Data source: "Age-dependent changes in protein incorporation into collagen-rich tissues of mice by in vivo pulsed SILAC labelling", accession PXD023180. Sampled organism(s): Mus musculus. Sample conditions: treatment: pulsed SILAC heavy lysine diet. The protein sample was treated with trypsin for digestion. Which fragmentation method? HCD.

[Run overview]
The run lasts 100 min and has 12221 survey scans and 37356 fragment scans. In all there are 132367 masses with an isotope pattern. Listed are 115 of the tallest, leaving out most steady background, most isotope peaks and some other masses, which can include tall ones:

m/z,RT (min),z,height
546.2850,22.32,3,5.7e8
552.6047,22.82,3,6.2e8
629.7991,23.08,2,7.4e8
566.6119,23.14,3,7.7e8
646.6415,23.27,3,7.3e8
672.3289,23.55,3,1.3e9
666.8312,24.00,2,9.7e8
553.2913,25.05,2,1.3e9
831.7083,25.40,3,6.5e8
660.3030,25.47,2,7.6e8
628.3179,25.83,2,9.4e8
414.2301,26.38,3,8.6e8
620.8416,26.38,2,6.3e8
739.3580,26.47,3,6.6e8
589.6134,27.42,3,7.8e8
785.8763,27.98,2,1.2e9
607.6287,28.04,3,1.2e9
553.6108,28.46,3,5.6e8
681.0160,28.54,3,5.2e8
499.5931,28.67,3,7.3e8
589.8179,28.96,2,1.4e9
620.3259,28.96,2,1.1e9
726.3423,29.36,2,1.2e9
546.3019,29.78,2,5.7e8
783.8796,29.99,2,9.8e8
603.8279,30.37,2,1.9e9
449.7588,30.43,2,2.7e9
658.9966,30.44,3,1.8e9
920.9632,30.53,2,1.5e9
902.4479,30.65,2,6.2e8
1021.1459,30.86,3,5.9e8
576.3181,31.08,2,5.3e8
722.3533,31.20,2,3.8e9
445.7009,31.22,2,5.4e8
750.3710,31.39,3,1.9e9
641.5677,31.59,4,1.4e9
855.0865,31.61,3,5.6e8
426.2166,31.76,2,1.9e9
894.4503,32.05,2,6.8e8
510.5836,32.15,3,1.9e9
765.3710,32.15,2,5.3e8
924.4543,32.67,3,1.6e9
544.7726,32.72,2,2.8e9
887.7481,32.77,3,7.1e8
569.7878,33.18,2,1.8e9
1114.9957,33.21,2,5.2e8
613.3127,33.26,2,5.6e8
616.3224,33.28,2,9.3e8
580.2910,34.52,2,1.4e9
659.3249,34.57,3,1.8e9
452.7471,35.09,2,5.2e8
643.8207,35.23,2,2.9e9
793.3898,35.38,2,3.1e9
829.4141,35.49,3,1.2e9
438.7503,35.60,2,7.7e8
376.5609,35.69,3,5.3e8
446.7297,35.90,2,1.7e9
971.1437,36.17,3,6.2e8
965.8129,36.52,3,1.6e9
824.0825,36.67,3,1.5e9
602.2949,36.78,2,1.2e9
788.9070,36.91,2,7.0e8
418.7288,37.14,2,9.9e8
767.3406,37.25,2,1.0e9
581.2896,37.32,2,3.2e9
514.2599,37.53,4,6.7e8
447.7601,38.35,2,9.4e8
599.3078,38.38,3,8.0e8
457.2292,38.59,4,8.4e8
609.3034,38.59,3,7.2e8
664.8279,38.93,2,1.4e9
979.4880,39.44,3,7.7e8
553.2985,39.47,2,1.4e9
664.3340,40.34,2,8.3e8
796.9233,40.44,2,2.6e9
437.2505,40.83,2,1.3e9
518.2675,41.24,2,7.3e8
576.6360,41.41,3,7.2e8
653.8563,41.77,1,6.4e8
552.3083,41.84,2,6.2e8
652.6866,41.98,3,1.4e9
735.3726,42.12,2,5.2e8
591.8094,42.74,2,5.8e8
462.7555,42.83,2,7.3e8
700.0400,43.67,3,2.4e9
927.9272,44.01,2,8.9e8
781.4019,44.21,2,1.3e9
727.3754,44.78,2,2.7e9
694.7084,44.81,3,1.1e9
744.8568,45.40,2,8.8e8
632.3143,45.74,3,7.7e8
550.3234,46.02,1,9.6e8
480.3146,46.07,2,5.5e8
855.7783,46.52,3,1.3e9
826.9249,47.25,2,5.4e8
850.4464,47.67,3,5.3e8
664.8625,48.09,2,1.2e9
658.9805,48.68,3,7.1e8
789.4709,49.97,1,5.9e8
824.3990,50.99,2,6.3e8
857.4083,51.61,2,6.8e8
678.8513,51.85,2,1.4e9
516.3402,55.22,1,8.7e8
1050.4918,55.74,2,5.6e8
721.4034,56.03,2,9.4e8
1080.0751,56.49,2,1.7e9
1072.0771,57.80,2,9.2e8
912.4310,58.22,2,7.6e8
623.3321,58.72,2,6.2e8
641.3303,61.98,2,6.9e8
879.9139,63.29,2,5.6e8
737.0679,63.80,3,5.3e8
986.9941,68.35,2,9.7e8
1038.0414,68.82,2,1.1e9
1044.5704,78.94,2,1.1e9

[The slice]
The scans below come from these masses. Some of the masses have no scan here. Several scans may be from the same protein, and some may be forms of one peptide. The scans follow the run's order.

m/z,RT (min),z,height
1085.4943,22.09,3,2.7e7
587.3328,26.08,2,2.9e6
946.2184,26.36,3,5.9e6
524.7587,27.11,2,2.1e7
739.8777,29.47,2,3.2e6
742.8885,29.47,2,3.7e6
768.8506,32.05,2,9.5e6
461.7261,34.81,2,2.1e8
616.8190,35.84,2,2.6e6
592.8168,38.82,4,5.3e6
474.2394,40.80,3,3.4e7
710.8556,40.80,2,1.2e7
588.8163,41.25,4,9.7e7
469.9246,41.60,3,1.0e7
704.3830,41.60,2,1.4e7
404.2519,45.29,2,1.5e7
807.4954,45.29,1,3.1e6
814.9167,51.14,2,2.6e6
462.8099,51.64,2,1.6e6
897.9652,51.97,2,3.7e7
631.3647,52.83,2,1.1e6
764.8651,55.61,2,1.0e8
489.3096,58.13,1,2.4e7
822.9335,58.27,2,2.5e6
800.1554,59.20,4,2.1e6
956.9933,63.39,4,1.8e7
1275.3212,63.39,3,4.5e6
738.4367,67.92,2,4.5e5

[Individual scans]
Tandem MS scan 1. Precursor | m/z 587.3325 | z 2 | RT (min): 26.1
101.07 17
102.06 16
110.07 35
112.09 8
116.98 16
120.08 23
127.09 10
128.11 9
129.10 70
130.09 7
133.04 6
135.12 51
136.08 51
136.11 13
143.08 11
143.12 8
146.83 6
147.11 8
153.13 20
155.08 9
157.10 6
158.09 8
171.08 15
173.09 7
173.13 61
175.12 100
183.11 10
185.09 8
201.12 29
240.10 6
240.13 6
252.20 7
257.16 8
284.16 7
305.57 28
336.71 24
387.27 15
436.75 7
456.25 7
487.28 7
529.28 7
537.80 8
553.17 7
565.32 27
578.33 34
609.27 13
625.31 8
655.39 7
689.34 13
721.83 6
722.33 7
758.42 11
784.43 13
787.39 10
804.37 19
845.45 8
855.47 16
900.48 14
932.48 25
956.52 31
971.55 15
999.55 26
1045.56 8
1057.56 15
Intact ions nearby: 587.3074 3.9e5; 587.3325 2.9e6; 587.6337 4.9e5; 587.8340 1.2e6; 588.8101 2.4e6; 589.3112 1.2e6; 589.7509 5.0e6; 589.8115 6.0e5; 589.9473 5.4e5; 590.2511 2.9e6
Putative peptide: VTTAEREIVR
ID confidence: 99%
Peak labels:
- E immonium, 102.06
- R-NH3 immonium, 112.09
- TA-H2O internal, 155.08
- y1-NH3+, 158.09
- TA internal, 173.09
- a2+, 173.13
- y1+, 175.12
- b2-H2O+, 183.11
- b2+, 201.12
- y2-NH3+, 257.16
- b3-H2O+, 284.16
- y5++, 336.71
- y3+, 387.27
- y7++, 436.75
- y8++, 487.28
- y9-NH3++, 529.28
- y9++, 537.80
- precursor-H2O++, 578.33
- y5-NH3+, 655.39
- y6-NH3+, 784.43
- b7+, 787.39
- y7-NH3+, 855.47
- b8+, 900.48
- y8-NH3+, 956.52
- a9+, 971.55
- b9+, 999.55
- y9-NH3+, 1057.56

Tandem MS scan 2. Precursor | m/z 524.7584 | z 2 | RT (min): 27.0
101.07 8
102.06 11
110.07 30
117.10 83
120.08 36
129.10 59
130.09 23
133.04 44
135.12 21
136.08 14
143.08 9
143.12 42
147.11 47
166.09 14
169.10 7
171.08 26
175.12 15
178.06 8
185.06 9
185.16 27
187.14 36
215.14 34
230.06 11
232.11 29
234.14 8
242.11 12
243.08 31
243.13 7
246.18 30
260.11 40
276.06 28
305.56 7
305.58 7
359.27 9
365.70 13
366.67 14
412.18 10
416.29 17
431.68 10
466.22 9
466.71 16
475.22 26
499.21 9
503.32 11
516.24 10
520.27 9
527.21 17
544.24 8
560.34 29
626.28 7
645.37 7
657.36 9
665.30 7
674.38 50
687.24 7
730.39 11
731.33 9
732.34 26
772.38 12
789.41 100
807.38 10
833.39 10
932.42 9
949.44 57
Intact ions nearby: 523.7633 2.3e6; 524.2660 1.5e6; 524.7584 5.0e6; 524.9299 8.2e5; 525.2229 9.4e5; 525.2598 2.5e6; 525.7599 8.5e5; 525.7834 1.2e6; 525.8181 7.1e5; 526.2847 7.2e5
Putative peptide: VC(+57.02)DNGSGLVK
ID confidence: 99%
Peak labels:
- y1-H2O+, 129.10
- y1-NH3+, 130.09
- C(cam) immonium, 133.04
- y1+, 147.11
- a2+, 232.11
- y2+, 246.18
- b2+, 260.11
- y3+, 359.27
- y4+, 416.29
- y9-H2O++, 466.22
- y9-NH3++, 466.71
- y9++, 475.22
- y5+, 503.32
- precursor-NH3++, 516.24
- y6+, 560.34
- y7-NH3+, 657.36
- y7+, 674.38
- y8-NH3+, 772.38
- y8+, 789.41
- y9-NH3+, 932.42
- y9+, 949.44

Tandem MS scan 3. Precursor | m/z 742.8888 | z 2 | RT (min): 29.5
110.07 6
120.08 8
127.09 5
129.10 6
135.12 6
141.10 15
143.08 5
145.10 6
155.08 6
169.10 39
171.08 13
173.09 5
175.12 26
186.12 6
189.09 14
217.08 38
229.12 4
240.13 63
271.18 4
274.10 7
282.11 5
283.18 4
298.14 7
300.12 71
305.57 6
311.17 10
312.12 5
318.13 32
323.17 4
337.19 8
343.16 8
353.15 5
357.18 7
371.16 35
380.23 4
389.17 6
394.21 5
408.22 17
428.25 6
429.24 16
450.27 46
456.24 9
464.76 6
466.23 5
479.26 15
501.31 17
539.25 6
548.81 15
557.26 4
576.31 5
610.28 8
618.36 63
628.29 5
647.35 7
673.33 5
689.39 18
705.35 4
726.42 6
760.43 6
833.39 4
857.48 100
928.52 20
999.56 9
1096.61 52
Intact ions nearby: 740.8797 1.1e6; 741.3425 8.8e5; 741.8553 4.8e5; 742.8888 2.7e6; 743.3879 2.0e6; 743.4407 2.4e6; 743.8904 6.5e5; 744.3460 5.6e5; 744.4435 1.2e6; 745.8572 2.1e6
Putative peptide: SETAPAAPAAPAPAEK(+6.02)
ID confidence: 99%
Peak labels:
- y1-H2O+, 135.12
- AP-CO internal, 141.10
- AA internal, 143.08
- TA-CO internal, 145.10
- TA-H2O internal, 155.08
- AP internal, 169.10
- TA internal, 173.09
- a2+, 189.09
- b2+, 217.08
- APA internal, 240.13
- PAE internal, 298.14
- b3-H2O+, 300.12
- APAA internal, 311.17
- b3+, 318.13
- PAAP internal, 337.19
- b4-H2O+, 371.16
- b4+, 389.17
- PAAPA internal, 408.22
- y9++, 429.24
- y4+, 450.27
- y10++, 464.76
- PAPAE internal, 466.23
- PAAPAA internal, 479.26
- b6-H2O+, 539.25
- y12++, 548.81
- b6+, 557.26
- b7-H2O+, 610.28
- y6+, 618.36
- b7+, 628.29
- y7+, 689.39
- y8+, 760.43
- y9+, 857.48
- y10+, 928.52
- y11+, 999.56
- y12+, 1096.61

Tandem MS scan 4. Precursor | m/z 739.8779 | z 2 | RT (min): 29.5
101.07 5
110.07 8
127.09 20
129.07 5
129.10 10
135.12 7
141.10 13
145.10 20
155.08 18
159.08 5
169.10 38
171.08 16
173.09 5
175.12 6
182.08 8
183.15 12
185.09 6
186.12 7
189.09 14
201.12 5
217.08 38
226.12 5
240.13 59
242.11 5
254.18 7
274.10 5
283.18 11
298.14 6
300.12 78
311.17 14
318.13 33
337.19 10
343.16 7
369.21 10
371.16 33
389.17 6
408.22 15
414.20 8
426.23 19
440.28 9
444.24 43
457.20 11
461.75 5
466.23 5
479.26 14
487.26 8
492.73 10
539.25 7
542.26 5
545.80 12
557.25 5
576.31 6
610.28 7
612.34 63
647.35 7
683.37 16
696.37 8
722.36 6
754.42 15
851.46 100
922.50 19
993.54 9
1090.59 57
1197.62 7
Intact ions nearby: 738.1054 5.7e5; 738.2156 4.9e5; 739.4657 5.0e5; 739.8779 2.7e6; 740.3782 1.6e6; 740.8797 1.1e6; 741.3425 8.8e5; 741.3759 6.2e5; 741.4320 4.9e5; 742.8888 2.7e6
Relative to scan 3, the neutral mass is about 6.02 Da lighter. Shared peaks include scan 3's b2+, b3+, b4+ and b6+. Shifted by that mass: scan 3's y4+ to 444.24, y6+ to 612.34, y7+ to 683.37, y8+ to 754.42, y9+ to 851.46.
Putative peptide: SETAPAAPAAPAPAEK
ID confidence: 99%
Peak labels:
- y1-H2O+, 129.10
- AP-CO internal, 141.10
- TA-CO internal, 145.10
- TA-H2O internal, 155.08
- AP internal, 169.10
- TA internal, 173.09
- a2+, 189.09
- b2+, 217.08
- APA internal, 240.13
- PAE internal, 298.14
- b3-H2O+, 300.12
- APAA internal, 311.17
- b3+, 318.13
- PAAP internal, 337.19
- b4-H2O+, 371.16
- b4+, 389.17
- PAAPA internal, 408.22
- y9++, 426.23
- y4+, 444.24
- y10++, 461.75
- PAPAE internal, 466.23
- PAAPAA internal, 479.26
- b6-H2O+, 539.25
- y12++, 545.80
- b6+, 557.25
- b7-H2O+, 610.28
- y6+, 612.34
- y7+, 683.37
- y8+, 754.42
- y9+, 851.46
- y10+, 922.50
- y11+, 993.54
- y12+, 1090.59

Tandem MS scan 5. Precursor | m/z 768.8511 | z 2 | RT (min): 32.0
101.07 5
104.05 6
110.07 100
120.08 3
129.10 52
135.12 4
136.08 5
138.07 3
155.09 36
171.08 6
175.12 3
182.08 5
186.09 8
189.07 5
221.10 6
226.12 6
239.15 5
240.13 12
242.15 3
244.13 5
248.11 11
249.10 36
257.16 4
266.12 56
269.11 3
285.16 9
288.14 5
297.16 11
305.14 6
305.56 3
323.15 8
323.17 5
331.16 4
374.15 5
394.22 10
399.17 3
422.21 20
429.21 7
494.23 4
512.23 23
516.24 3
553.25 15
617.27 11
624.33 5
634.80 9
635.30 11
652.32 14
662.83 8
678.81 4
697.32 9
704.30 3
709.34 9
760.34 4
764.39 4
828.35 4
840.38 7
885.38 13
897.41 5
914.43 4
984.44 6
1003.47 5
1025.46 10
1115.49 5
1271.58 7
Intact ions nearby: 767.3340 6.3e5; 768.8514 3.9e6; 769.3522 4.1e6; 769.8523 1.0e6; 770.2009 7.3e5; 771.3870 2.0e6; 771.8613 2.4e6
Putative peptide: HQGVMVGMGQKDSY
ID confidence: 99%
Peak labels:
- Q immonium, 101.07
- M immonium, 104.05
- H immonium, 110.07
- Y immonium, 136.08
- y1+, 182.08
- QG internal, 186.09
- GM internal, 189.07
- KD internal, 244.13
- b2-H2O+, 248.11
- b2-NH3+, 249.10
- QK internal, 257.16
- b2+, 266.12
- y2+, 269.11
- QGV internal, 285.16
- GVM internal, 288.14
- b3-H2O+, 305.14
- b3+, 323.15
- KDS internal, 331.16
- GMGQ internal, 374.15
- a4+, 394.22
- b4+, 422.21
- GQKD internal, 429.21
- y4-H2O+, 494.23
- y4+, 512.23
- b5+, 553.25
- a6+, 624.33
- b12++, 634.80
- b6-NH3+, 635.30
- b6+, 652.32
- y6+, 697.32
- b7+, 709.34
- precursor-NH3++, 760.34
- y7+, 828.35
- b8+, 840.38
- y8+, 885.38
- b9+, 897.41
- y9+, 984.44
- b10+, 1025.46
- y10+, 1115.49
- y12+, 1271.58

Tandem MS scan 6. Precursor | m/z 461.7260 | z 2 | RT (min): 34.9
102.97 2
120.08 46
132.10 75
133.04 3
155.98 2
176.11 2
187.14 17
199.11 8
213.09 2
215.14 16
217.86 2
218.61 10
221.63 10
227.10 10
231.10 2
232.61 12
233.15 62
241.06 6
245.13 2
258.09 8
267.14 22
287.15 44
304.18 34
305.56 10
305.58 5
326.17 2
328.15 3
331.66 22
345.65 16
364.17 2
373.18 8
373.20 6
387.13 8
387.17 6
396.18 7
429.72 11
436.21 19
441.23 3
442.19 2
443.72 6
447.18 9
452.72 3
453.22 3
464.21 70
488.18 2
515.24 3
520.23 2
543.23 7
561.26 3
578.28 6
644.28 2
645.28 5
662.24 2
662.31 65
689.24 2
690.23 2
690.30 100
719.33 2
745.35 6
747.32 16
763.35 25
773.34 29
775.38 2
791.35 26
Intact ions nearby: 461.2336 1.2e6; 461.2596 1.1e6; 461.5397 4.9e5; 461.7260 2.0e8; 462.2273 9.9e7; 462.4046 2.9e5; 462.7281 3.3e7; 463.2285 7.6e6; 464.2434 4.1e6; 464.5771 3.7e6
Putative peptide: FRC(+57.02)PETL
ID confidence: 99%
Peak labels:
- F immonium, 120.08
- y1+, 132.10
- C(cam) immonium, 133.04
- PE-CO internal, 199.11
- ET-H2O internal, 213.09
- y2-H2O+, 215.14
- PE internal, 227.10
- ET internal, 231.10
- y2+, 233.15
- C(+57.02)P internal, 258.09
- b2-NH3+, 287.15
- b2+, 304.18
- PET internal, 328.15
- b5++, 345.65
- C(+57.02)PE internal, 387.13
- b6-H2O++, 387.17
- b6++, 396.18
- a3+, 436.21
- y4-H2O+, 441.23
- b3-NH3+, 447.18
- precursor-H2O++, 452.72
- precursor-H2O++ iso1, 453.22
- b3+, 464.21
- C(+57.02)PET internal, 488.18
- RC(+57.02)PE internal, 543.23
- b4+, 561.26
- a5+, 662.31
- b5+, 690.30
- a6+, 763.35
- b6-H2O+, 773.34
- y6+, 775.38
- b6+, 791.35

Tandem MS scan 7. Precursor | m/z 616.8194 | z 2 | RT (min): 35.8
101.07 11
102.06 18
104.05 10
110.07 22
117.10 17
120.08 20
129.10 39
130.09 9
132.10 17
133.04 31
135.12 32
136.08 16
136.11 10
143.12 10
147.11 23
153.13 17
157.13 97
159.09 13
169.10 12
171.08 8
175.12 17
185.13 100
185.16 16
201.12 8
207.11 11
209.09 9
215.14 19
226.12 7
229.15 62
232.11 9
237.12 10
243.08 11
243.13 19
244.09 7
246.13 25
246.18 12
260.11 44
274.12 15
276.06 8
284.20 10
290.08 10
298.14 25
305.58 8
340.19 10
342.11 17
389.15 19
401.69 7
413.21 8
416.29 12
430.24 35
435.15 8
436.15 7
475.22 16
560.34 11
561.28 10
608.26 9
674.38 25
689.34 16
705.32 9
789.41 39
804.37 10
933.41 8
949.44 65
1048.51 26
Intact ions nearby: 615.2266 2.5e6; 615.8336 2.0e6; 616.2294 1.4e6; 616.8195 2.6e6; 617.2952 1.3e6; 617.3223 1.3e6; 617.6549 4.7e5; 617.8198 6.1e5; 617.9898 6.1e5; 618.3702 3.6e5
Relative to scan 2, the neutral mass is about 184.12 Da heavier. Shared peaks include that scan's y1+, y2+, y4+, y6+, y7+, y8+, y9+ and y9++.
Putative peptide: ALVC(+57.02)DNGSGLVK
ID confidence: 99%
Peak labels:
- y1-H2O+, 129.10
- y1-NH3+, 130.09
- C(cam) immonium, 133.04
- y1+, 147.11
- a2+, 157.13
- b2+, 185.13
- y2-NH3+, 229.15
- VC(+57.02)-CO internal, 232.11
- y2+, 246.18
- VC(+57.02) internal, 260.11
- C(+57.02)D internal, 276.06
- b3+, 284.20
- y4+, 416.29
- y9++, 475.22
- y6+, 560.34
- y7+, 674.38
- y8+, 789.41
- y9+, 949.44
- y10+, 1048.51

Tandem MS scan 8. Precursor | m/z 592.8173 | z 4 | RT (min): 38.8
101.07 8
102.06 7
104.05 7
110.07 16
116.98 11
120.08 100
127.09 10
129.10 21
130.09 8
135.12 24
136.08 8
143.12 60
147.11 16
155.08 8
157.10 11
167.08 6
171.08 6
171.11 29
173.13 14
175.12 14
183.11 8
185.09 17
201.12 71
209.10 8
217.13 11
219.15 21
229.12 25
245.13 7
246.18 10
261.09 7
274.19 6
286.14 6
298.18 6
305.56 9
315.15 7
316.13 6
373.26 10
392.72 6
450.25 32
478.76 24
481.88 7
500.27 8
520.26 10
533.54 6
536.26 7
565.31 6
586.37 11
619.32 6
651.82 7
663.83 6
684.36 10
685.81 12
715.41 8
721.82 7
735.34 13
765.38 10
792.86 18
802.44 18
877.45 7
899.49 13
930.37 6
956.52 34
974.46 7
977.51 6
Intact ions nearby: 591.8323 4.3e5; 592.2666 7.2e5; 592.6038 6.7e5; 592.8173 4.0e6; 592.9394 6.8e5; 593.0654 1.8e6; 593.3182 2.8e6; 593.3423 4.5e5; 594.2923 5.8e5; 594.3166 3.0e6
Putative peptide: AVFPSIVGRPR(+0.98)HQGVM(+15.99)VGMGQK
ID confidence: 30%
Alternative assignments: AVFPSIVGR(+0.98)PRHQGVM(+15.99)VGMGQK (30%); AVFPSIVGRPRHQ(+0.98)GVM(+15.99)VGMGQK (15%); AVFPSIVGRP(+15.99)RHQ(+0.98)GVMVGMGQK (5%)
Peak labels (first sequence):
- Q immonium, 101.07
- M immonium, 104.05
- H immonium, 110.07
- F immonium, 120.08
- y1-H2O+, 129.10
- y1-NH3+, 130.09
- a2+, 143.12
- y1+, 147.11
- b2+, 171.11
- PSI internal, 298.18
- y5+, 520.26
- y6+, 619.32
- y19+++, 684.36
- y16++, 877.45
- y18++, 977.51

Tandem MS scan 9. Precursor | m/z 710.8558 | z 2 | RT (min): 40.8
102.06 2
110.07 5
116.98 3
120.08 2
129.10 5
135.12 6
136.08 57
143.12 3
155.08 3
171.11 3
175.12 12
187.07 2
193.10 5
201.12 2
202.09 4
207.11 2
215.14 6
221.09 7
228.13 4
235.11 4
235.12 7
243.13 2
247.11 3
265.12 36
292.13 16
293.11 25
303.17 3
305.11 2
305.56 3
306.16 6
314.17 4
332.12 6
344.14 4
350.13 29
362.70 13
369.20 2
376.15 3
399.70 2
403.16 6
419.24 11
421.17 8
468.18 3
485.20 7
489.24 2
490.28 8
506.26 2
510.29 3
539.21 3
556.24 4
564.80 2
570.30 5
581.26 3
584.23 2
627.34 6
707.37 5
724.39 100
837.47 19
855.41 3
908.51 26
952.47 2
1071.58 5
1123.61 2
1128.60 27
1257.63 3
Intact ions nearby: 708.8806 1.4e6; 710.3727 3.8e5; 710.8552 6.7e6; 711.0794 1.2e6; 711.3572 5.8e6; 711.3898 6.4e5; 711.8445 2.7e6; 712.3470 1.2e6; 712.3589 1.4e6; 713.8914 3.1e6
Putative peptide: YEGYALPHAIMR
ID confidence: 99%
Peak labels:
- E immonium, 102.06
- H immonium, 110.07
- Y immonium, 136.08
- y1+, 175.12
- EG internal, 187.07
- GY-CO internal, 193.10
- YA-CO internal, 207.11
- GY internal, 221.09
- YA internal, 235.11
- PH internal, 235.12
- a2+, 265.12
- GYA internal, 292.13
- b2+, 293.11
- y2+, 306.16
- b3-H2O+, 332.12
- b3+, 350.13
- y6++, 362.70
- y3+, 419.24
- EGYA internal, 421.17
- y4+, 490.28
- a5+, 556.24
- y10++, 564.80
- b5+, 584.23
- y5+, 627.34
- y6-NH3+, 707.37
- y6+, 724.39
- y7+, 837.47
- y8+, 908.51
- y9+, 1071.58
- y10+, 1128.60
- y11+, 1257.63

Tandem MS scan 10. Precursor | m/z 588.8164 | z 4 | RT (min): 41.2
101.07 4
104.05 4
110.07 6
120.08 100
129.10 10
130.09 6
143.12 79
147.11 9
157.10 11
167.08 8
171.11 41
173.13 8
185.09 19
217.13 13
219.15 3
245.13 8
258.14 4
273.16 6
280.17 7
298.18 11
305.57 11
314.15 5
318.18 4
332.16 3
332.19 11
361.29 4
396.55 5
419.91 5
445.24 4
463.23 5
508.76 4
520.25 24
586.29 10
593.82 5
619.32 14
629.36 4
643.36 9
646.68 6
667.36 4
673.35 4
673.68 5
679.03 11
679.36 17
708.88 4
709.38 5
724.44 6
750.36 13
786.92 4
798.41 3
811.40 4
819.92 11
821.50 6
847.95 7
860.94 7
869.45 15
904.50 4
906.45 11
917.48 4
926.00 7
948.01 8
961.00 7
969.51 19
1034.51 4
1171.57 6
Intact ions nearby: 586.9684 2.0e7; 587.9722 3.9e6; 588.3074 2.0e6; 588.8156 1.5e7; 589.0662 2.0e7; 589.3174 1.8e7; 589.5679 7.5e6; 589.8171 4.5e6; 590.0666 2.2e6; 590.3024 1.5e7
Putative peptide: AVFPSIVGRPR(+0.98)HQGVMVGMGQK
ID confidence: 80%
Alternative assignments: AVFPSIVGR(+0.98)PRHQGVMVGMGQK (10%)
Peak labels (first sequence):
- Q immonium, 101.07
- M immonium, 104.05
- H immonium, 110.07
- F immonium, 120.08
- y1-H2O+, 129.10
- y1-NH3+, 130.09
- a2+, 143.12
- y1+, 147.11
- VG internal, 157.10
- PS-H2O internal, 167.08
- b2+, 171.11
- PS internal, 185.09
- FP-CO internal, 217.13
- FP internal, 245.13
- y2-NH3+, 258.14
- PSI-H2O internal, 280.17
- PSI internal, 298.18
- FPS-H2O internal, 314.15
- b3+, 318.18
- FPS internal, 332.16
- y3+, 332.19
- FPSI internal, 445.24
- y4+, 463.23
- y5+, 520.25
- y11++, 586.29
- y6+, 619.32
- y18+++, 646.68
- y19+++, 679.03
- y19+++ iso1, 679.36
- y7+, 750.36
- y15-NH3++, 811.40
- y15++, 819.92
- y16-NH3++, 860.94
- y16++, 869.45
- y9+, 906.45
- y17-NH3++, 917.48
- y17++, 926.00
- y18-NH3++, 961.00
- y18++, 969.51
- y10+, 1034.51
- y11+, 1171.57

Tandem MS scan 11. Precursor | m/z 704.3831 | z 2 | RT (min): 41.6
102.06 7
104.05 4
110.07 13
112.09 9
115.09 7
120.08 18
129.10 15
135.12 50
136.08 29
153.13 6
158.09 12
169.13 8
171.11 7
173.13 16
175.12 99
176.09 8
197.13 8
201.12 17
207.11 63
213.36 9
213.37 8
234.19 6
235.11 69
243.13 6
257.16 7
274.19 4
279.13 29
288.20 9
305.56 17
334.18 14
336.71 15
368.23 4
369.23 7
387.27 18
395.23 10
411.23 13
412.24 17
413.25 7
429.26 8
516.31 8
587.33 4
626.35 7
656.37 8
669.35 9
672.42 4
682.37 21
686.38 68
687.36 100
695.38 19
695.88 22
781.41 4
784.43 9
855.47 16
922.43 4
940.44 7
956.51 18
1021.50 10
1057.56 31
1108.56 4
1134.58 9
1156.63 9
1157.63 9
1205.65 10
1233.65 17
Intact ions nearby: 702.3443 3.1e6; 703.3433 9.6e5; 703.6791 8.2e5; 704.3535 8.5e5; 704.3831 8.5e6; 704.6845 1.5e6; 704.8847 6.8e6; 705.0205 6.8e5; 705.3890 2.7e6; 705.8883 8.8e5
Against scan 1, the neutral mass is about 234.10 Da heavier. Shared peaks include that scan's y1+ and y3+. Moved by the same mass: scan 1's b7+ to 1021.50 (b9+ here), b8+ to 1134.58 (b10+ here), b9+ to 1233.65 (b11+ here).
Putative peptide: SFVTTAEREIVR
ID confidence: 99%
Peak labels:
- E immonium, 102.06
- R-NH3 immonium, 112.09
- F immonium, 120.08
- y1-NH3+, 158.09
- VT-CO internal, 173.13
- y1+, 175.12
- VT internal, 201.12
- a2+, 207.11
- b2+, 235.11
- EI internal, 243.13
- y2-NH3+, 257.16
- y2+, 274.19
- b3+, 334.18
- y3+, 387.27
- y4+, 516.31
- y10++, 587.33
- y5+, 672.42
- precursor-H2O++, 695.38
- precursor-H2O++ iso1, 695.88
- y6-NH3+, 784.43
- y7-NH3+, 855.47
- y8-NH3+, 956.51
- b9+, 1021.50
- y9-NH3+, 1057.56
- b10+, 1134.58
- y10-NH3+, 1156.63
- y10-NH3+ iso1, 1157.63
- a11+, 1205.65
- b11+, 1233.65

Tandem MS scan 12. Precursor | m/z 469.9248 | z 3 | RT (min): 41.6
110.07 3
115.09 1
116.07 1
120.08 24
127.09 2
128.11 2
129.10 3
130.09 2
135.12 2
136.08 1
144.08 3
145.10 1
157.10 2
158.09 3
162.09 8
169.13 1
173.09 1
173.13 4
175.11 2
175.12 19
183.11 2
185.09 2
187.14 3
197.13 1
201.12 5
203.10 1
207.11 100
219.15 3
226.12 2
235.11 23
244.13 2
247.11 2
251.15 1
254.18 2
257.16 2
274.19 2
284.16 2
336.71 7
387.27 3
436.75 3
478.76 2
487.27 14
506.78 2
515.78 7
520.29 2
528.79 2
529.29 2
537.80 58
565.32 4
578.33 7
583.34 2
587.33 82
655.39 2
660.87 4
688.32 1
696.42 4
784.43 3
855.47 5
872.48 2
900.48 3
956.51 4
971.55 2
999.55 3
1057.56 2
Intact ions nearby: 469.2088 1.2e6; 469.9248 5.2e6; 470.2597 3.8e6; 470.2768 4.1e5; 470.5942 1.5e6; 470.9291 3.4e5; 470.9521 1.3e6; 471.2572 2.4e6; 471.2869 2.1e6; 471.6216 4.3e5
Same neutral mass as scan 11, at another charge and at about the same time. Shared peaks include that scan's b2+, y1+, y2+, y3+ and y10++.
Putative peptide: SFVTTAEREIVR
ID confidence: 99%
Peak labels:
- F immonium, 120.08
- TA-CO internal, 145.10
- y1-NH3+, 158.09
- TA internal, 173.09
- VT-CO internal, 173.13
- TT-CO internal, 175.11
- y1+, 175.12
- VT-H2O internal, 183.11
- TT-H2O internal, 185.09
- VT internal, 201.12
- TT internal, 203.10
- a2+, 207.11
- b2+, 235.11
- y2-NH3+, 257.16
- y2+, 274.19
- y5++, 336.71
- y3+, 387.27
- y7++, 436.75
- y8-NH3++, 478.76
- y8++, 487.27
- y9-H2O++, 528.79
- y9-NH3++, 529.29
- y9++, 537.80
- y10-H2O++, 578.33
- y10++, 587.33
- y5-NH3+, 655.39
- y11++, 660.87
- y6-NH3+, 784.43
- y7-NH3+, 855.47
- y8-NH3+, 956.51
- y9-NH3+, 1057.56

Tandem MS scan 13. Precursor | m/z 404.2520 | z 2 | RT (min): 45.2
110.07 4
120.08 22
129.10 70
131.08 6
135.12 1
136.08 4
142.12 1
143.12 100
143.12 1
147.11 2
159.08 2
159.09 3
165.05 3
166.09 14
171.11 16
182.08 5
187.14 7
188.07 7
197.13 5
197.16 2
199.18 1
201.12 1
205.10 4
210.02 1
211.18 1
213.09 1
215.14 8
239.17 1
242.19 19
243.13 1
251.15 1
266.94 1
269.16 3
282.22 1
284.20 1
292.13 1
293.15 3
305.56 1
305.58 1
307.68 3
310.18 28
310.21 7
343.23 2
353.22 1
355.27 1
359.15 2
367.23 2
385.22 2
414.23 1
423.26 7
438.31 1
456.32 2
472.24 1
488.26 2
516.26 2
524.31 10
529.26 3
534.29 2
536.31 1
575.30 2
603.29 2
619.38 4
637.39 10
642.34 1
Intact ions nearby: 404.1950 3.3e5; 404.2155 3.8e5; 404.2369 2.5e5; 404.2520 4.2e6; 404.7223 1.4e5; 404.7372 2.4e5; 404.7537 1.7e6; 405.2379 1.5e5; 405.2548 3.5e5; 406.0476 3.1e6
Putative peptide: GILTLKY
ID confidence: 98%
Peak labels:
- Y immonium, 136.08
- a2+, 143.12
- b2+, 171.11
- y1+, 182.08
- LT-CO internal, 187.14
- LT-H2O internal, 197.13
- LT internal, 215.14
- LK internal, 242.19
- b3+, 284.20
- y2-NH3+, 293.15
- y2+, 310.18
- TLK internal, 343.23
- b4-H2O+, 367.23
- y3+, 423.26
- LTLK internal, 456.32
- y4+, 524.31
- y5-H2O+, 619.38
- y5+, 637.39

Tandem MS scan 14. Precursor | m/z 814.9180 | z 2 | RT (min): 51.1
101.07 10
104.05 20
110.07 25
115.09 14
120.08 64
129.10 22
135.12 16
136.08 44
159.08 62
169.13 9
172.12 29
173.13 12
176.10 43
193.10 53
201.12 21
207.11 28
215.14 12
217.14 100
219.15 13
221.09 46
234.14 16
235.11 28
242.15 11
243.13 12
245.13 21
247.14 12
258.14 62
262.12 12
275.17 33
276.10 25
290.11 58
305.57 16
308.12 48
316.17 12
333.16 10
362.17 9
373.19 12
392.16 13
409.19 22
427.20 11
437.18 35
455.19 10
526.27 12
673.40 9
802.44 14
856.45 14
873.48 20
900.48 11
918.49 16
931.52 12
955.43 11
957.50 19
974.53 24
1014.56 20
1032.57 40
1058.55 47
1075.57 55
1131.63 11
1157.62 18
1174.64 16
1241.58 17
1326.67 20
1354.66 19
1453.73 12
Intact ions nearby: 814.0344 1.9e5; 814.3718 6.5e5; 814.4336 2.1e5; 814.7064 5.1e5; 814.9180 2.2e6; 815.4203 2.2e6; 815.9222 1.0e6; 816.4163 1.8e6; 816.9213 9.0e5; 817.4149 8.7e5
Putative peptide: GYSFVTTAEREIVR(+0.98)
ID confidence: 90%
Peak labels:
- F immonium, 120.08
- Y immonium, 136.08
- y1-NH3+, 159.08
- VT-CO internal, 173.13
- y1+, 176.10
- a2+, 193.10
- VT internal, 201.12
- SF-CO internal, 207.11
- EI-CO internal, 215.14
- FV-CO internal, 219.15
- b2+, 221.09
- SF internal, 235.11
- EI internal, 243.13
- FV internal, 247.14
- y2-NH3+, 258.14
- y2+, 275.17
- b3-H2O+, 290.11
- b3+, 308.12
- a4+, 427.20
- b4-H2O+, 437.18
- b4+, 455.19
- y5+, 673.40
- y6+, 802.44
- y7-NH3+, 856.45
- y7+, 873.48
- y8-NH3+, 957.50
- y8+, 974.53
- y9-NH3+, 1058.55
- y9+, 1075.57
- y10-NH3+, 1157.62
- y10+, 1174.64
- b11+, 1241.58
- a12+, 1326.67
- b12+, 1354.66
- b13+, 1453.73

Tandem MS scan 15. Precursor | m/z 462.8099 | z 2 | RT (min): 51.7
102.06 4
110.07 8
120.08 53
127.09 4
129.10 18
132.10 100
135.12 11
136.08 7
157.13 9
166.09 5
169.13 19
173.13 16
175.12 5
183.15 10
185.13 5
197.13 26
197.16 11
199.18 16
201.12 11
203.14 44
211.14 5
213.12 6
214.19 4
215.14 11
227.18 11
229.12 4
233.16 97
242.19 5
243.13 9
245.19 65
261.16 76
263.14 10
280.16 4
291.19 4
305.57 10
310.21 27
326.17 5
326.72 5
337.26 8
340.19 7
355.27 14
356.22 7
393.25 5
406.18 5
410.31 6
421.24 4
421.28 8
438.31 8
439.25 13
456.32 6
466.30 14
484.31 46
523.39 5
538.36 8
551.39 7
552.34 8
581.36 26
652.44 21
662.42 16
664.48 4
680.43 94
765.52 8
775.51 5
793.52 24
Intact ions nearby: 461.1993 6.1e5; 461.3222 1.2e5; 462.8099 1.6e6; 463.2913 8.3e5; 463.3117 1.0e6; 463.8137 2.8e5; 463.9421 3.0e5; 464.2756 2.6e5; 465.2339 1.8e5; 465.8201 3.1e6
Putative peptide: KLVPLLLE
ID confidence: 40%
Peak labels:
- E immonium, 102.06
- b4-NH3++, 211.14
- a2+, 214.19
- b2+, 242.19
- y2-H2O+, 243.13
- y3-H2O+, 356.22
- a4+, 410.31
- b4-NH3+, 421.28
- b4+, 438.31
- a5+, 523.39
- b5+, 551.39
- b6+, 664.48

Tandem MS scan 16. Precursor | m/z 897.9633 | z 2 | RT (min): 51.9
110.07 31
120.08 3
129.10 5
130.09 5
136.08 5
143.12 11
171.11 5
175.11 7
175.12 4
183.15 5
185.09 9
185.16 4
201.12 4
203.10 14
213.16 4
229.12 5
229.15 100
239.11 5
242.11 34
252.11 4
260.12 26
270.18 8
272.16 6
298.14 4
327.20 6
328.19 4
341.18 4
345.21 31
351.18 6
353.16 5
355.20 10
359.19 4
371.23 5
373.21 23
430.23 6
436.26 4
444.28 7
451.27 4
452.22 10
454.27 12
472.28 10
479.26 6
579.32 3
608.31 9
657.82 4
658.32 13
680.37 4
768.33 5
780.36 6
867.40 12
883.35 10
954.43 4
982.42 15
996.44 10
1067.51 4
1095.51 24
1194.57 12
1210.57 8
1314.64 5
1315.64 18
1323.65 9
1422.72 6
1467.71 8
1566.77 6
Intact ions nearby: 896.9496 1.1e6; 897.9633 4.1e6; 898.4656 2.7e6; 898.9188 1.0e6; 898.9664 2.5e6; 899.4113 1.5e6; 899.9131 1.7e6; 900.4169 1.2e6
Putative peptide: TTGIVLDSGDGVTHNVPI
ID confidence: 99%
Peak labels:
- H immonium, 110.07
- GI-CO internal, 143.12
- GI internal, 171.11
- a2+, 175.11
- b2-H2O+, 185.09
- IV-CO internal, 185.16
- VT internal, 201.12
- b2+, 203.10
- IV internal, 213.16
- LD internal, 229.12
- y2+, 229.15
- TH internal, 239.11
- b3-H2O+, 242.11
- HN internal, 252.11
- b3+, 260.12
- GIV internal, 270.18
- TGI internal, 272.16
- VLD internal, 328.19
- a4+, 345.21
- HNV internal, 351.18
- THN internal, 353.16
- b4-H2O+, 355.20
- TGIV internal, 371.23
- b4+, 373.21
- a5+, 444.28
- VTHN internal, 452.22
- b5-H2O+, 454.27
- b5+, 472.28
- y5+, 579.32
- y6+, 680.37
- y12+, 1210.57
- y13+, 1323.65
- y14+, 1422.72
- b15+, 1467.71
- b16+, 1566.77

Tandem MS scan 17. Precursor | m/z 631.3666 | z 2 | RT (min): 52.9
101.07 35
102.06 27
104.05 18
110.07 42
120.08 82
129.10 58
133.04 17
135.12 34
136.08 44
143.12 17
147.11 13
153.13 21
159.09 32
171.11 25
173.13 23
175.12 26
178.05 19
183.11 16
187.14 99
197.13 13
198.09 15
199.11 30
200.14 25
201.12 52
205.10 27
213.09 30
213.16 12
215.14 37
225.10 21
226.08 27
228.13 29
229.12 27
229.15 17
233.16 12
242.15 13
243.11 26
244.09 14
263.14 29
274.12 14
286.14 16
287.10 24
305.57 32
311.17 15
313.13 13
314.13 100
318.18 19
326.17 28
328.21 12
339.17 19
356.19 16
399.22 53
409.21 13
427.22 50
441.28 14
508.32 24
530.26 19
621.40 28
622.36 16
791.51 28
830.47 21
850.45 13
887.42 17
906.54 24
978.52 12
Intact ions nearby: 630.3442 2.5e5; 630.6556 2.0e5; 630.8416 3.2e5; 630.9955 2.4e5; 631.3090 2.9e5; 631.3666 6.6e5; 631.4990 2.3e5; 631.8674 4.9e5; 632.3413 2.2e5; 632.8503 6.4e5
Putative peptide: QNLDGLLNQLK(+6.02)
ID confidence: 99%
Peak labels:
- a1+, 101.07
- y1-H2O+, 135.12
- y1+, 153.13
- b2-H2O+, 225.10
- b2-NH3+, 226.08
- b2+, 243.11
- b3-NH3+, 339.17
- b3+, 356.19
- y4+, 508.32
- y5+, 621.40
- precursor-H2O++, 622.36
- y7+, 791.51
- b8-H2O+, 850.45
- y8+, 906.54

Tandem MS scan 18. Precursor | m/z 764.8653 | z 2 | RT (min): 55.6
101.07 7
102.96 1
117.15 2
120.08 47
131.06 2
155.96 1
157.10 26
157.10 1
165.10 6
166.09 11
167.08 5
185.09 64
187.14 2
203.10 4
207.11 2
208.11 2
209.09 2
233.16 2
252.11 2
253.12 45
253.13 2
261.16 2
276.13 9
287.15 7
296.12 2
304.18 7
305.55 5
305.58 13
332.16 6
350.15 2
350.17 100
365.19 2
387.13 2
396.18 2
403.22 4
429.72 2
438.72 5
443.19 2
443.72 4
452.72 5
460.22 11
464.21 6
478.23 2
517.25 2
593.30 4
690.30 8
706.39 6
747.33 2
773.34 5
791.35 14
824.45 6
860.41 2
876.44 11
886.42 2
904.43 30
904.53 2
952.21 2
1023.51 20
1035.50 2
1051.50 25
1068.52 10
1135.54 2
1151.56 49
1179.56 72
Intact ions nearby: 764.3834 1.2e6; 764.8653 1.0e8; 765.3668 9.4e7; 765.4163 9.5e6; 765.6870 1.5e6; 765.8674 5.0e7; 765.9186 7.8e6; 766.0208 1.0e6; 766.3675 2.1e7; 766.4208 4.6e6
Against scan 6, the neutral mass is about 606.28 Da heavier. The peaks in common include scan 6's b2+, b3+, b5+, b6+ and b6++.
Putative peptide: FRC(+57.02)PETLFQPSF
ID confidence: 99%
Peak labels:
- Q immonium, 101.07
- F immonium, 120.08
- PS-CO internal, 157.10
- y1+, 166.09
- PS-H2O internal, 167.08
- PS internal, 185.09
- LF-CO internal, 233.16
- y2+, 253.12
- LF internal, 261.16
- FQ internal, 276.13
- b2-NH3+, 287.15
- b2+, 304.18
- y3-H2O+, 332.16
- y3+, 350.17
- C(+57.02)PE internal, 387.13
- b6++, 396.18
- b7-H2O++, 443.72
- b7++, 452.72
- y4-H2O+, 460.22
- b3+, 464.21
- y4+, 478.23
- b8-H2O++, 517.25
- b5+, 690.30
- b6-H2O+, 773.34
- b6+, 791.35
- a7+, 876.44
- b7-H2O+, 886.42
- b7+, 904.43
- a8+, 1023.51
- b8+, 1051.50
- a9+, 1151.56
- b9+, 1179.56

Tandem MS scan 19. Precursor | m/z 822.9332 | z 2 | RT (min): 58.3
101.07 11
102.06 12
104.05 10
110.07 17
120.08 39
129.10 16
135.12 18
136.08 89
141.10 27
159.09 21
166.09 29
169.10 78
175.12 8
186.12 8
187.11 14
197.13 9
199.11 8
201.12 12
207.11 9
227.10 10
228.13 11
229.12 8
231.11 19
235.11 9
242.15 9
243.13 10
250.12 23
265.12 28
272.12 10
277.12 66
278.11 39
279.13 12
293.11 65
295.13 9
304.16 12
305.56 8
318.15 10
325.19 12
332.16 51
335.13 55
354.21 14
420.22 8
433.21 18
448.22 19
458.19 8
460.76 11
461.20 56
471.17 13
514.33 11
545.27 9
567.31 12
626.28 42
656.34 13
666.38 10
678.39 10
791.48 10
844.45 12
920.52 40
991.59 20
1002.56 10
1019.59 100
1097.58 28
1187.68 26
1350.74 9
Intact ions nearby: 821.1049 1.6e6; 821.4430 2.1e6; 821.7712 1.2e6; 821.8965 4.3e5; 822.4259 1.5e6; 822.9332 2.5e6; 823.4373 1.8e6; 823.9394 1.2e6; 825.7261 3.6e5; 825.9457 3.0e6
Putative peptide: KGPAPLNLEVPAYEF
ID confidence: 99%
Peak labels:
- E immonium, 102.06
- F immonium, 120.08
- Y immonium, 136.08
- y1+, 166.09
- b2-NH3+, 169.10
- b2+, 186.12
- VP internal, 197.13
- EV-CO internal, 201.12
- AY-CO internal, 207.11
- LN internal, 228.13
- EV internal, 229.12
- AY internal, 235.11
- LE internal, 243.13
- YE-CO internal, 265.12
- y2-H2O+, 277.12
- YE internal, 293.11
- y2+, 295.13
- PLN internal, 325.19
- PAY internal, 332.16
- b4+, 354.21
- y3+, 458.19
- b9++, 460.76
- PAYE internal, 461.20
- PLNLE internal, 567.31
- y5+, 626.28
- PLNLEV internal, 666.38
- b7+, 678.39
- b8+, 791.48
- b9+, 920.52
- a10+, 991.59
- b10-NH3+, 1002.56
- b10+, 1019.59
- b12+, 1187.68
- b13+, 1350.74

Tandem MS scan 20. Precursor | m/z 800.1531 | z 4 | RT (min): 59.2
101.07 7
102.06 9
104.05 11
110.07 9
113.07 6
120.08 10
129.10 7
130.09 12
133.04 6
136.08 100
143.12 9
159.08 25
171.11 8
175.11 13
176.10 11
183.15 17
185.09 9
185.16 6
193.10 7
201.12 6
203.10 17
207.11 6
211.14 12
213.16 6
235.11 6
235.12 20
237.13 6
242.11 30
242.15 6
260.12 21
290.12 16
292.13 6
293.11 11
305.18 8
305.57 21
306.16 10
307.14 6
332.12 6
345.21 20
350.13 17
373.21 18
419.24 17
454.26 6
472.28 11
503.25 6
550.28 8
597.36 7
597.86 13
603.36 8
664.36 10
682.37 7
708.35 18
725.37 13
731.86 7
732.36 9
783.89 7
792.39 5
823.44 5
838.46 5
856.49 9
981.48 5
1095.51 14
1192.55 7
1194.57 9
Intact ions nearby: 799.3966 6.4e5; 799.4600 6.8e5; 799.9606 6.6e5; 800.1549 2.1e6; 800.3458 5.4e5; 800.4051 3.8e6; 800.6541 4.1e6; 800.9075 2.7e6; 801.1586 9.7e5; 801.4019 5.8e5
Putative peptide: TTGIVLDSGDGVTHNVPIYEGYALPHAIMR(+0.98)
ID confidence: 40%
Peak labels:
- E immonium, 102.06
- M immonium, 104.05
- H immonium, 110.07
- Y immonium, 136.08
- GI-CO internal, 143.12
- y1-NH3+, 159.08
- GI internal, 171.11
- a2+, 175.11
- y1+, 176.10
- PI-CO internal, 183.15
- b2-H2O+, 185.09
- IV-CO internal, 185.16
- VT internal, 201.12
- b2+, 203.10
- YA-CO internal, 207.11
- PI internal, 211.14
- IV internal, 213.16
- YA internal, 235.11
- PH internal, 235.12
- b3-H2O+, 242.11
- b3+, 260.12
- y2-NH3+, 290.12
- GYA internal, 292.13
- YE internal, 293.11
- PHA internal, 306.16
- y2+, 307.14
- YEG-H2O internal, 332.12
- a4+, 345.21
- YEG internal, 350.13
- b4+, 373.21
- ALPH internal, 419.24
- b5-H2O+, 454.26
- b5+, 472.28
- PIYE internal, 503.25
- PHAIM internal, 550.28
- b7-H2O+, 682.37
- y6-NH3+, 708.35
- y6+, 725.37
- b16++, 783.89
- y7+, 838.46

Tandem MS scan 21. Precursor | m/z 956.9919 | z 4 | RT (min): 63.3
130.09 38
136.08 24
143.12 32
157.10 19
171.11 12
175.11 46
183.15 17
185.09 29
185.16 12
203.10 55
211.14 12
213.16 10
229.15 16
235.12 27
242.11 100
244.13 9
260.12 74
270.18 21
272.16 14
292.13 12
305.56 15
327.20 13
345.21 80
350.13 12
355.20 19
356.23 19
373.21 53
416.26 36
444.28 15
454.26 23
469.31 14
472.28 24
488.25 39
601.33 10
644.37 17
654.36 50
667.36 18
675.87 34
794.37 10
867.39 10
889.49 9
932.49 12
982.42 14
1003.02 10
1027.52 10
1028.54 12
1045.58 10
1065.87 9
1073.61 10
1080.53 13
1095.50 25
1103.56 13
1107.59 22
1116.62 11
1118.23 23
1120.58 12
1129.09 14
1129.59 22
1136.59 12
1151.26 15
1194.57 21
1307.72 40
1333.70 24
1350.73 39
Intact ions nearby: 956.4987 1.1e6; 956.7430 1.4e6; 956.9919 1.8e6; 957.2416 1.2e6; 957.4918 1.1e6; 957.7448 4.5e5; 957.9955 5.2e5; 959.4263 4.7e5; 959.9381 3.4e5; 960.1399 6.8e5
Putative peptide: TTGIVM(+15.99)DSGDGVTHTVPIYEGYALPHAILRLDLAGR
ID confidence: 30%
Alternative assignments: TTGIVLDSGDGVTHN(+0.98)VPIYEGYALPHAIMRLDLAGR with an M+2 precursor (25%)
Peak labels (first sequence):
- Y immonium, 136.08
- a2+, 175.11
- b2-H2O+, 185.09
- b2+, 203.10
- b3-H2O+, 242.11
- b3+, 260.12
- GIV internal, 270.18
- TGI internal, 272.16
- GYA internal, 292.13
- a4+, 345.21
- YEG internal, 350.13
- b4-H2O+, 355.20
- b4+, 373.21
- y4+, 416.26
- a5+, 444.28
- b5-H2O+, 454.26
- b5+, 472.28
- y6+, 644.37
- b16++, 794.37

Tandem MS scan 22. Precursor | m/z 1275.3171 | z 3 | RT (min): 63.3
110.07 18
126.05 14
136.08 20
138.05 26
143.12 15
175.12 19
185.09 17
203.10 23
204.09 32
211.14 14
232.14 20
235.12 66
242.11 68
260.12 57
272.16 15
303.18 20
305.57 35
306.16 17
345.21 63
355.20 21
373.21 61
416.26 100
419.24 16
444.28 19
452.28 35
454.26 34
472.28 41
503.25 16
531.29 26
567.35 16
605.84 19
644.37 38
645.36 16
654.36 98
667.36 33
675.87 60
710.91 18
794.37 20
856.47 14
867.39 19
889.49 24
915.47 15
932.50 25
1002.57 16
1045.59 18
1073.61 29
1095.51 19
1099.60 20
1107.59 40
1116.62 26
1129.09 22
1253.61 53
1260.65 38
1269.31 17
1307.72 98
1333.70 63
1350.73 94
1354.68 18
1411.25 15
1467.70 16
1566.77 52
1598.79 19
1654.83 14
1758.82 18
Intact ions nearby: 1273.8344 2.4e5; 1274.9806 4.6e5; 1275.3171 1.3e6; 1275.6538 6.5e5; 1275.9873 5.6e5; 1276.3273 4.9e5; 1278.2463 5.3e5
Putative peptide: TTGIVLDSGDGVTHNVPIYEGYALPHAIMRLDLAGR with an M+2 precursor
ID confidence: 60%
Alternative assignments: TTGIVLDSGDGVTHN(+0.98)VPIYEGYALPHAIMRLDLAGR with an M+1 precursor (30%)
Peak labels (first sequence):
- H immonium, 110.07
- Y immonium, 136.08
- y1+, 175.12
- b2-H2O+, 185.09
- b2+, 203.10
- y2+, 232.14
- b3-H2O+, 242.11
- b3+, 260.12
- TGI internal, 272.16
- y3+, 303.18
- PHA internal, 306.16
- a4+, 345.21
- b4-H2O+, 355.20
- b4+, 373.21
- y4+, 416.26
- ALPH internal, 419.24
- a5+, 444.28
- b5-H2O+, 454.26
- b5+, 472.28
- PIYE internal, 503.25
- y5+, 531.29
- b6-H2O+, 567.35
- y6+, 644.37
- b15+, 1467.70
- b16+, 1566.77

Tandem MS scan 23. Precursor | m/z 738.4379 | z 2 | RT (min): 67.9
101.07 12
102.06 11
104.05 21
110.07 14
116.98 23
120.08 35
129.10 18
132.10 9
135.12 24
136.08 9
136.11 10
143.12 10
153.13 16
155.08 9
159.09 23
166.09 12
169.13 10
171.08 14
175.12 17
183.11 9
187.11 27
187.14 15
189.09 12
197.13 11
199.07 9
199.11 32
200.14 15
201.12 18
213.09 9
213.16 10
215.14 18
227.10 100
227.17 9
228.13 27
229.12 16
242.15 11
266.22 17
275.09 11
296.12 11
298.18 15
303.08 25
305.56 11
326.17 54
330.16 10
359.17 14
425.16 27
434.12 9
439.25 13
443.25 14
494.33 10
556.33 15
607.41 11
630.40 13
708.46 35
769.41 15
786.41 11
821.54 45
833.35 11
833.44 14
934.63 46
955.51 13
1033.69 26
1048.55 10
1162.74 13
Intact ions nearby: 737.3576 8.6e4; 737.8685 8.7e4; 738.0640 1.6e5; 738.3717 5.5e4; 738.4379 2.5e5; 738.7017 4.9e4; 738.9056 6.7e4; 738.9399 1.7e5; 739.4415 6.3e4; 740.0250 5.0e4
Putative peptide: ESPEVLLTLDILK(+6.02)
ID confidence: 99%
Peak labels:
- a1+, 102.06
- y1-H2O+, 135.12
- y1-NH3+, 136.11
- y1+, 153.13
- a2+, 189.09
- b2-H2O+, 199.07
- y2+, 266.22
- b3-H2O+, 296.12
- PEV internal, 326.17
- TLD internal, 330.16
- b4-H2O+, 425.16
- PEVL internal, 439.25
- LTLD internal, 443.25
- y4+, 494.33
- y5+, 607.41
- y11++, 630.40
- y6+, 708.46
- y7+, 821.54
- y8+, 934.63
- y9+, 1033.69
- y10+, 1162.74

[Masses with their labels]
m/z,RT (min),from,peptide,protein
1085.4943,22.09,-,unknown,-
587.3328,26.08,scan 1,VTTAEREIVR,Acta1 (or a close relative)
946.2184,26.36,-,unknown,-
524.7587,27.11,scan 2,VC(+57.02)DNGSGLVK,Acta1 (or a close relative)
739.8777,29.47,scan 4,SETAPAAPAAPAPAEK,H1-4
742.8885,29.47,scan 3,SETAPAAPAAPAPAEK(+6.02),H1-4
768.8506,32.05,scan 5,HQGVMVGMGQKDSY,Acta1 (or a close relative)
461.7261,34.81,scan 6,FRC(+57.02)PETL,Acta1 (or a close relative)
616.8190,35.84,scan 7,ALVC(+57.02)DNGSGLVK,Acta1 (or a close relative)
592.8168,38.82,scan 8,AVFPSIVGRPR(+0.98)HQGVM(+15.99)VGMGQK (only a guess),"Acta1 (or a close relative), if the peptide is right"
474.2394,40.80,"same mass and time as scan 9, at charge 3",YEGYALPHAIMR,Acta1 (or a close relative)
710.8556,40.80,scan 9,YEGYALPHAIMR,Acta1 (or a close relative)
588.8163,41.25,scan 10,AVFPSIVGRPR(+0.98)HQGVMVGMGQK (site uncertain),Acta1 (or a close relative)
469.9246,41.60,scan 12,SFVTTAEREIVR,Acta1 (or a close relative)
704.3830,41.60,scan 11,SFVTTAEREIVR,Acta1 (or a close relative)
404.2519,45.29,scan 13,GILTLKY,Acta1 (or a close relative)
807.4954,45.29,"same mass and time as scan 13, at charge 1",GILTLKY,Acta1 (or a close relative)
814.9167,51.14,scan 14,GYSFVTTAEREIVR(+0.98),Acta1 (or a close relative)
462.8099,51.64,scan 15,KLVPLLLE (only a guess),"Dync1h1, if the peptide is right"
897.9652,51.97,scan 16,TTGIVLDSGDGVTHNVPI,Acta1 (or a close relative)
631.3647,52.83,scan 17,QNLDGLLNQLK(+6.02),Dync1h1
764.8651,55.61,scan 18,FRC(+57.02)PETLFQPSF,Acta1 (or a close relative)
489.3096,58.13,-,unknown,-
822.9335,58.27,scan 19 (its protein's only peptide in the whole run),KGPAPLNLEVPAYEF,Uqcrfs1 (rests on one peptide)
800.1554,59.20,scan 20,TTGIVLDSGDGVTHNVPIYEGYALPHAIMR(+0.98) (only a guess),"Acta1 (or a close relative), if the peptide is right"
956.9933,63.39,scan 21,TTGIVM(+15.99)DSGDGVTHTVPIYEGYALPHAILRLDLAGR (only a guess),"Actb (or a close relative), if the peptide is right"
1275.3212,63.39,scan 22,TTGIVLDSGDGVTHNVPIYEGYALPHAIMRLDLAGR with an M+2 precursor (uncertain),Acta1 (or a close relative)
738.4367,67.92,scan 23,ESPEVLLTLDILK(+6.02),Dync1h1

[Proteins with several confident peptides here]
- Scans 1, 2, 5, 6, 7, 9, 10, 11, 12, 13, 14, 16, 18 and 22: 13 peptides of Actin, alpha skeletal muscle (Acta1, P68134). These scans cover residues 9-20, 31-55, 65-71, 150-185, 199-212 and 257-268 of its 377 residues. Each could also come from a close relative. Scans 8 and 20 may belong here too.
- Scans 17 and 23: 2 peptides of Cytoplasmic dynein 1 heavy chain 1 (Dync1h1, Q9JHU4). These scans cover residues 291-303 and 1359-1369 of its 4644 residues. Scan 15 may belong here too.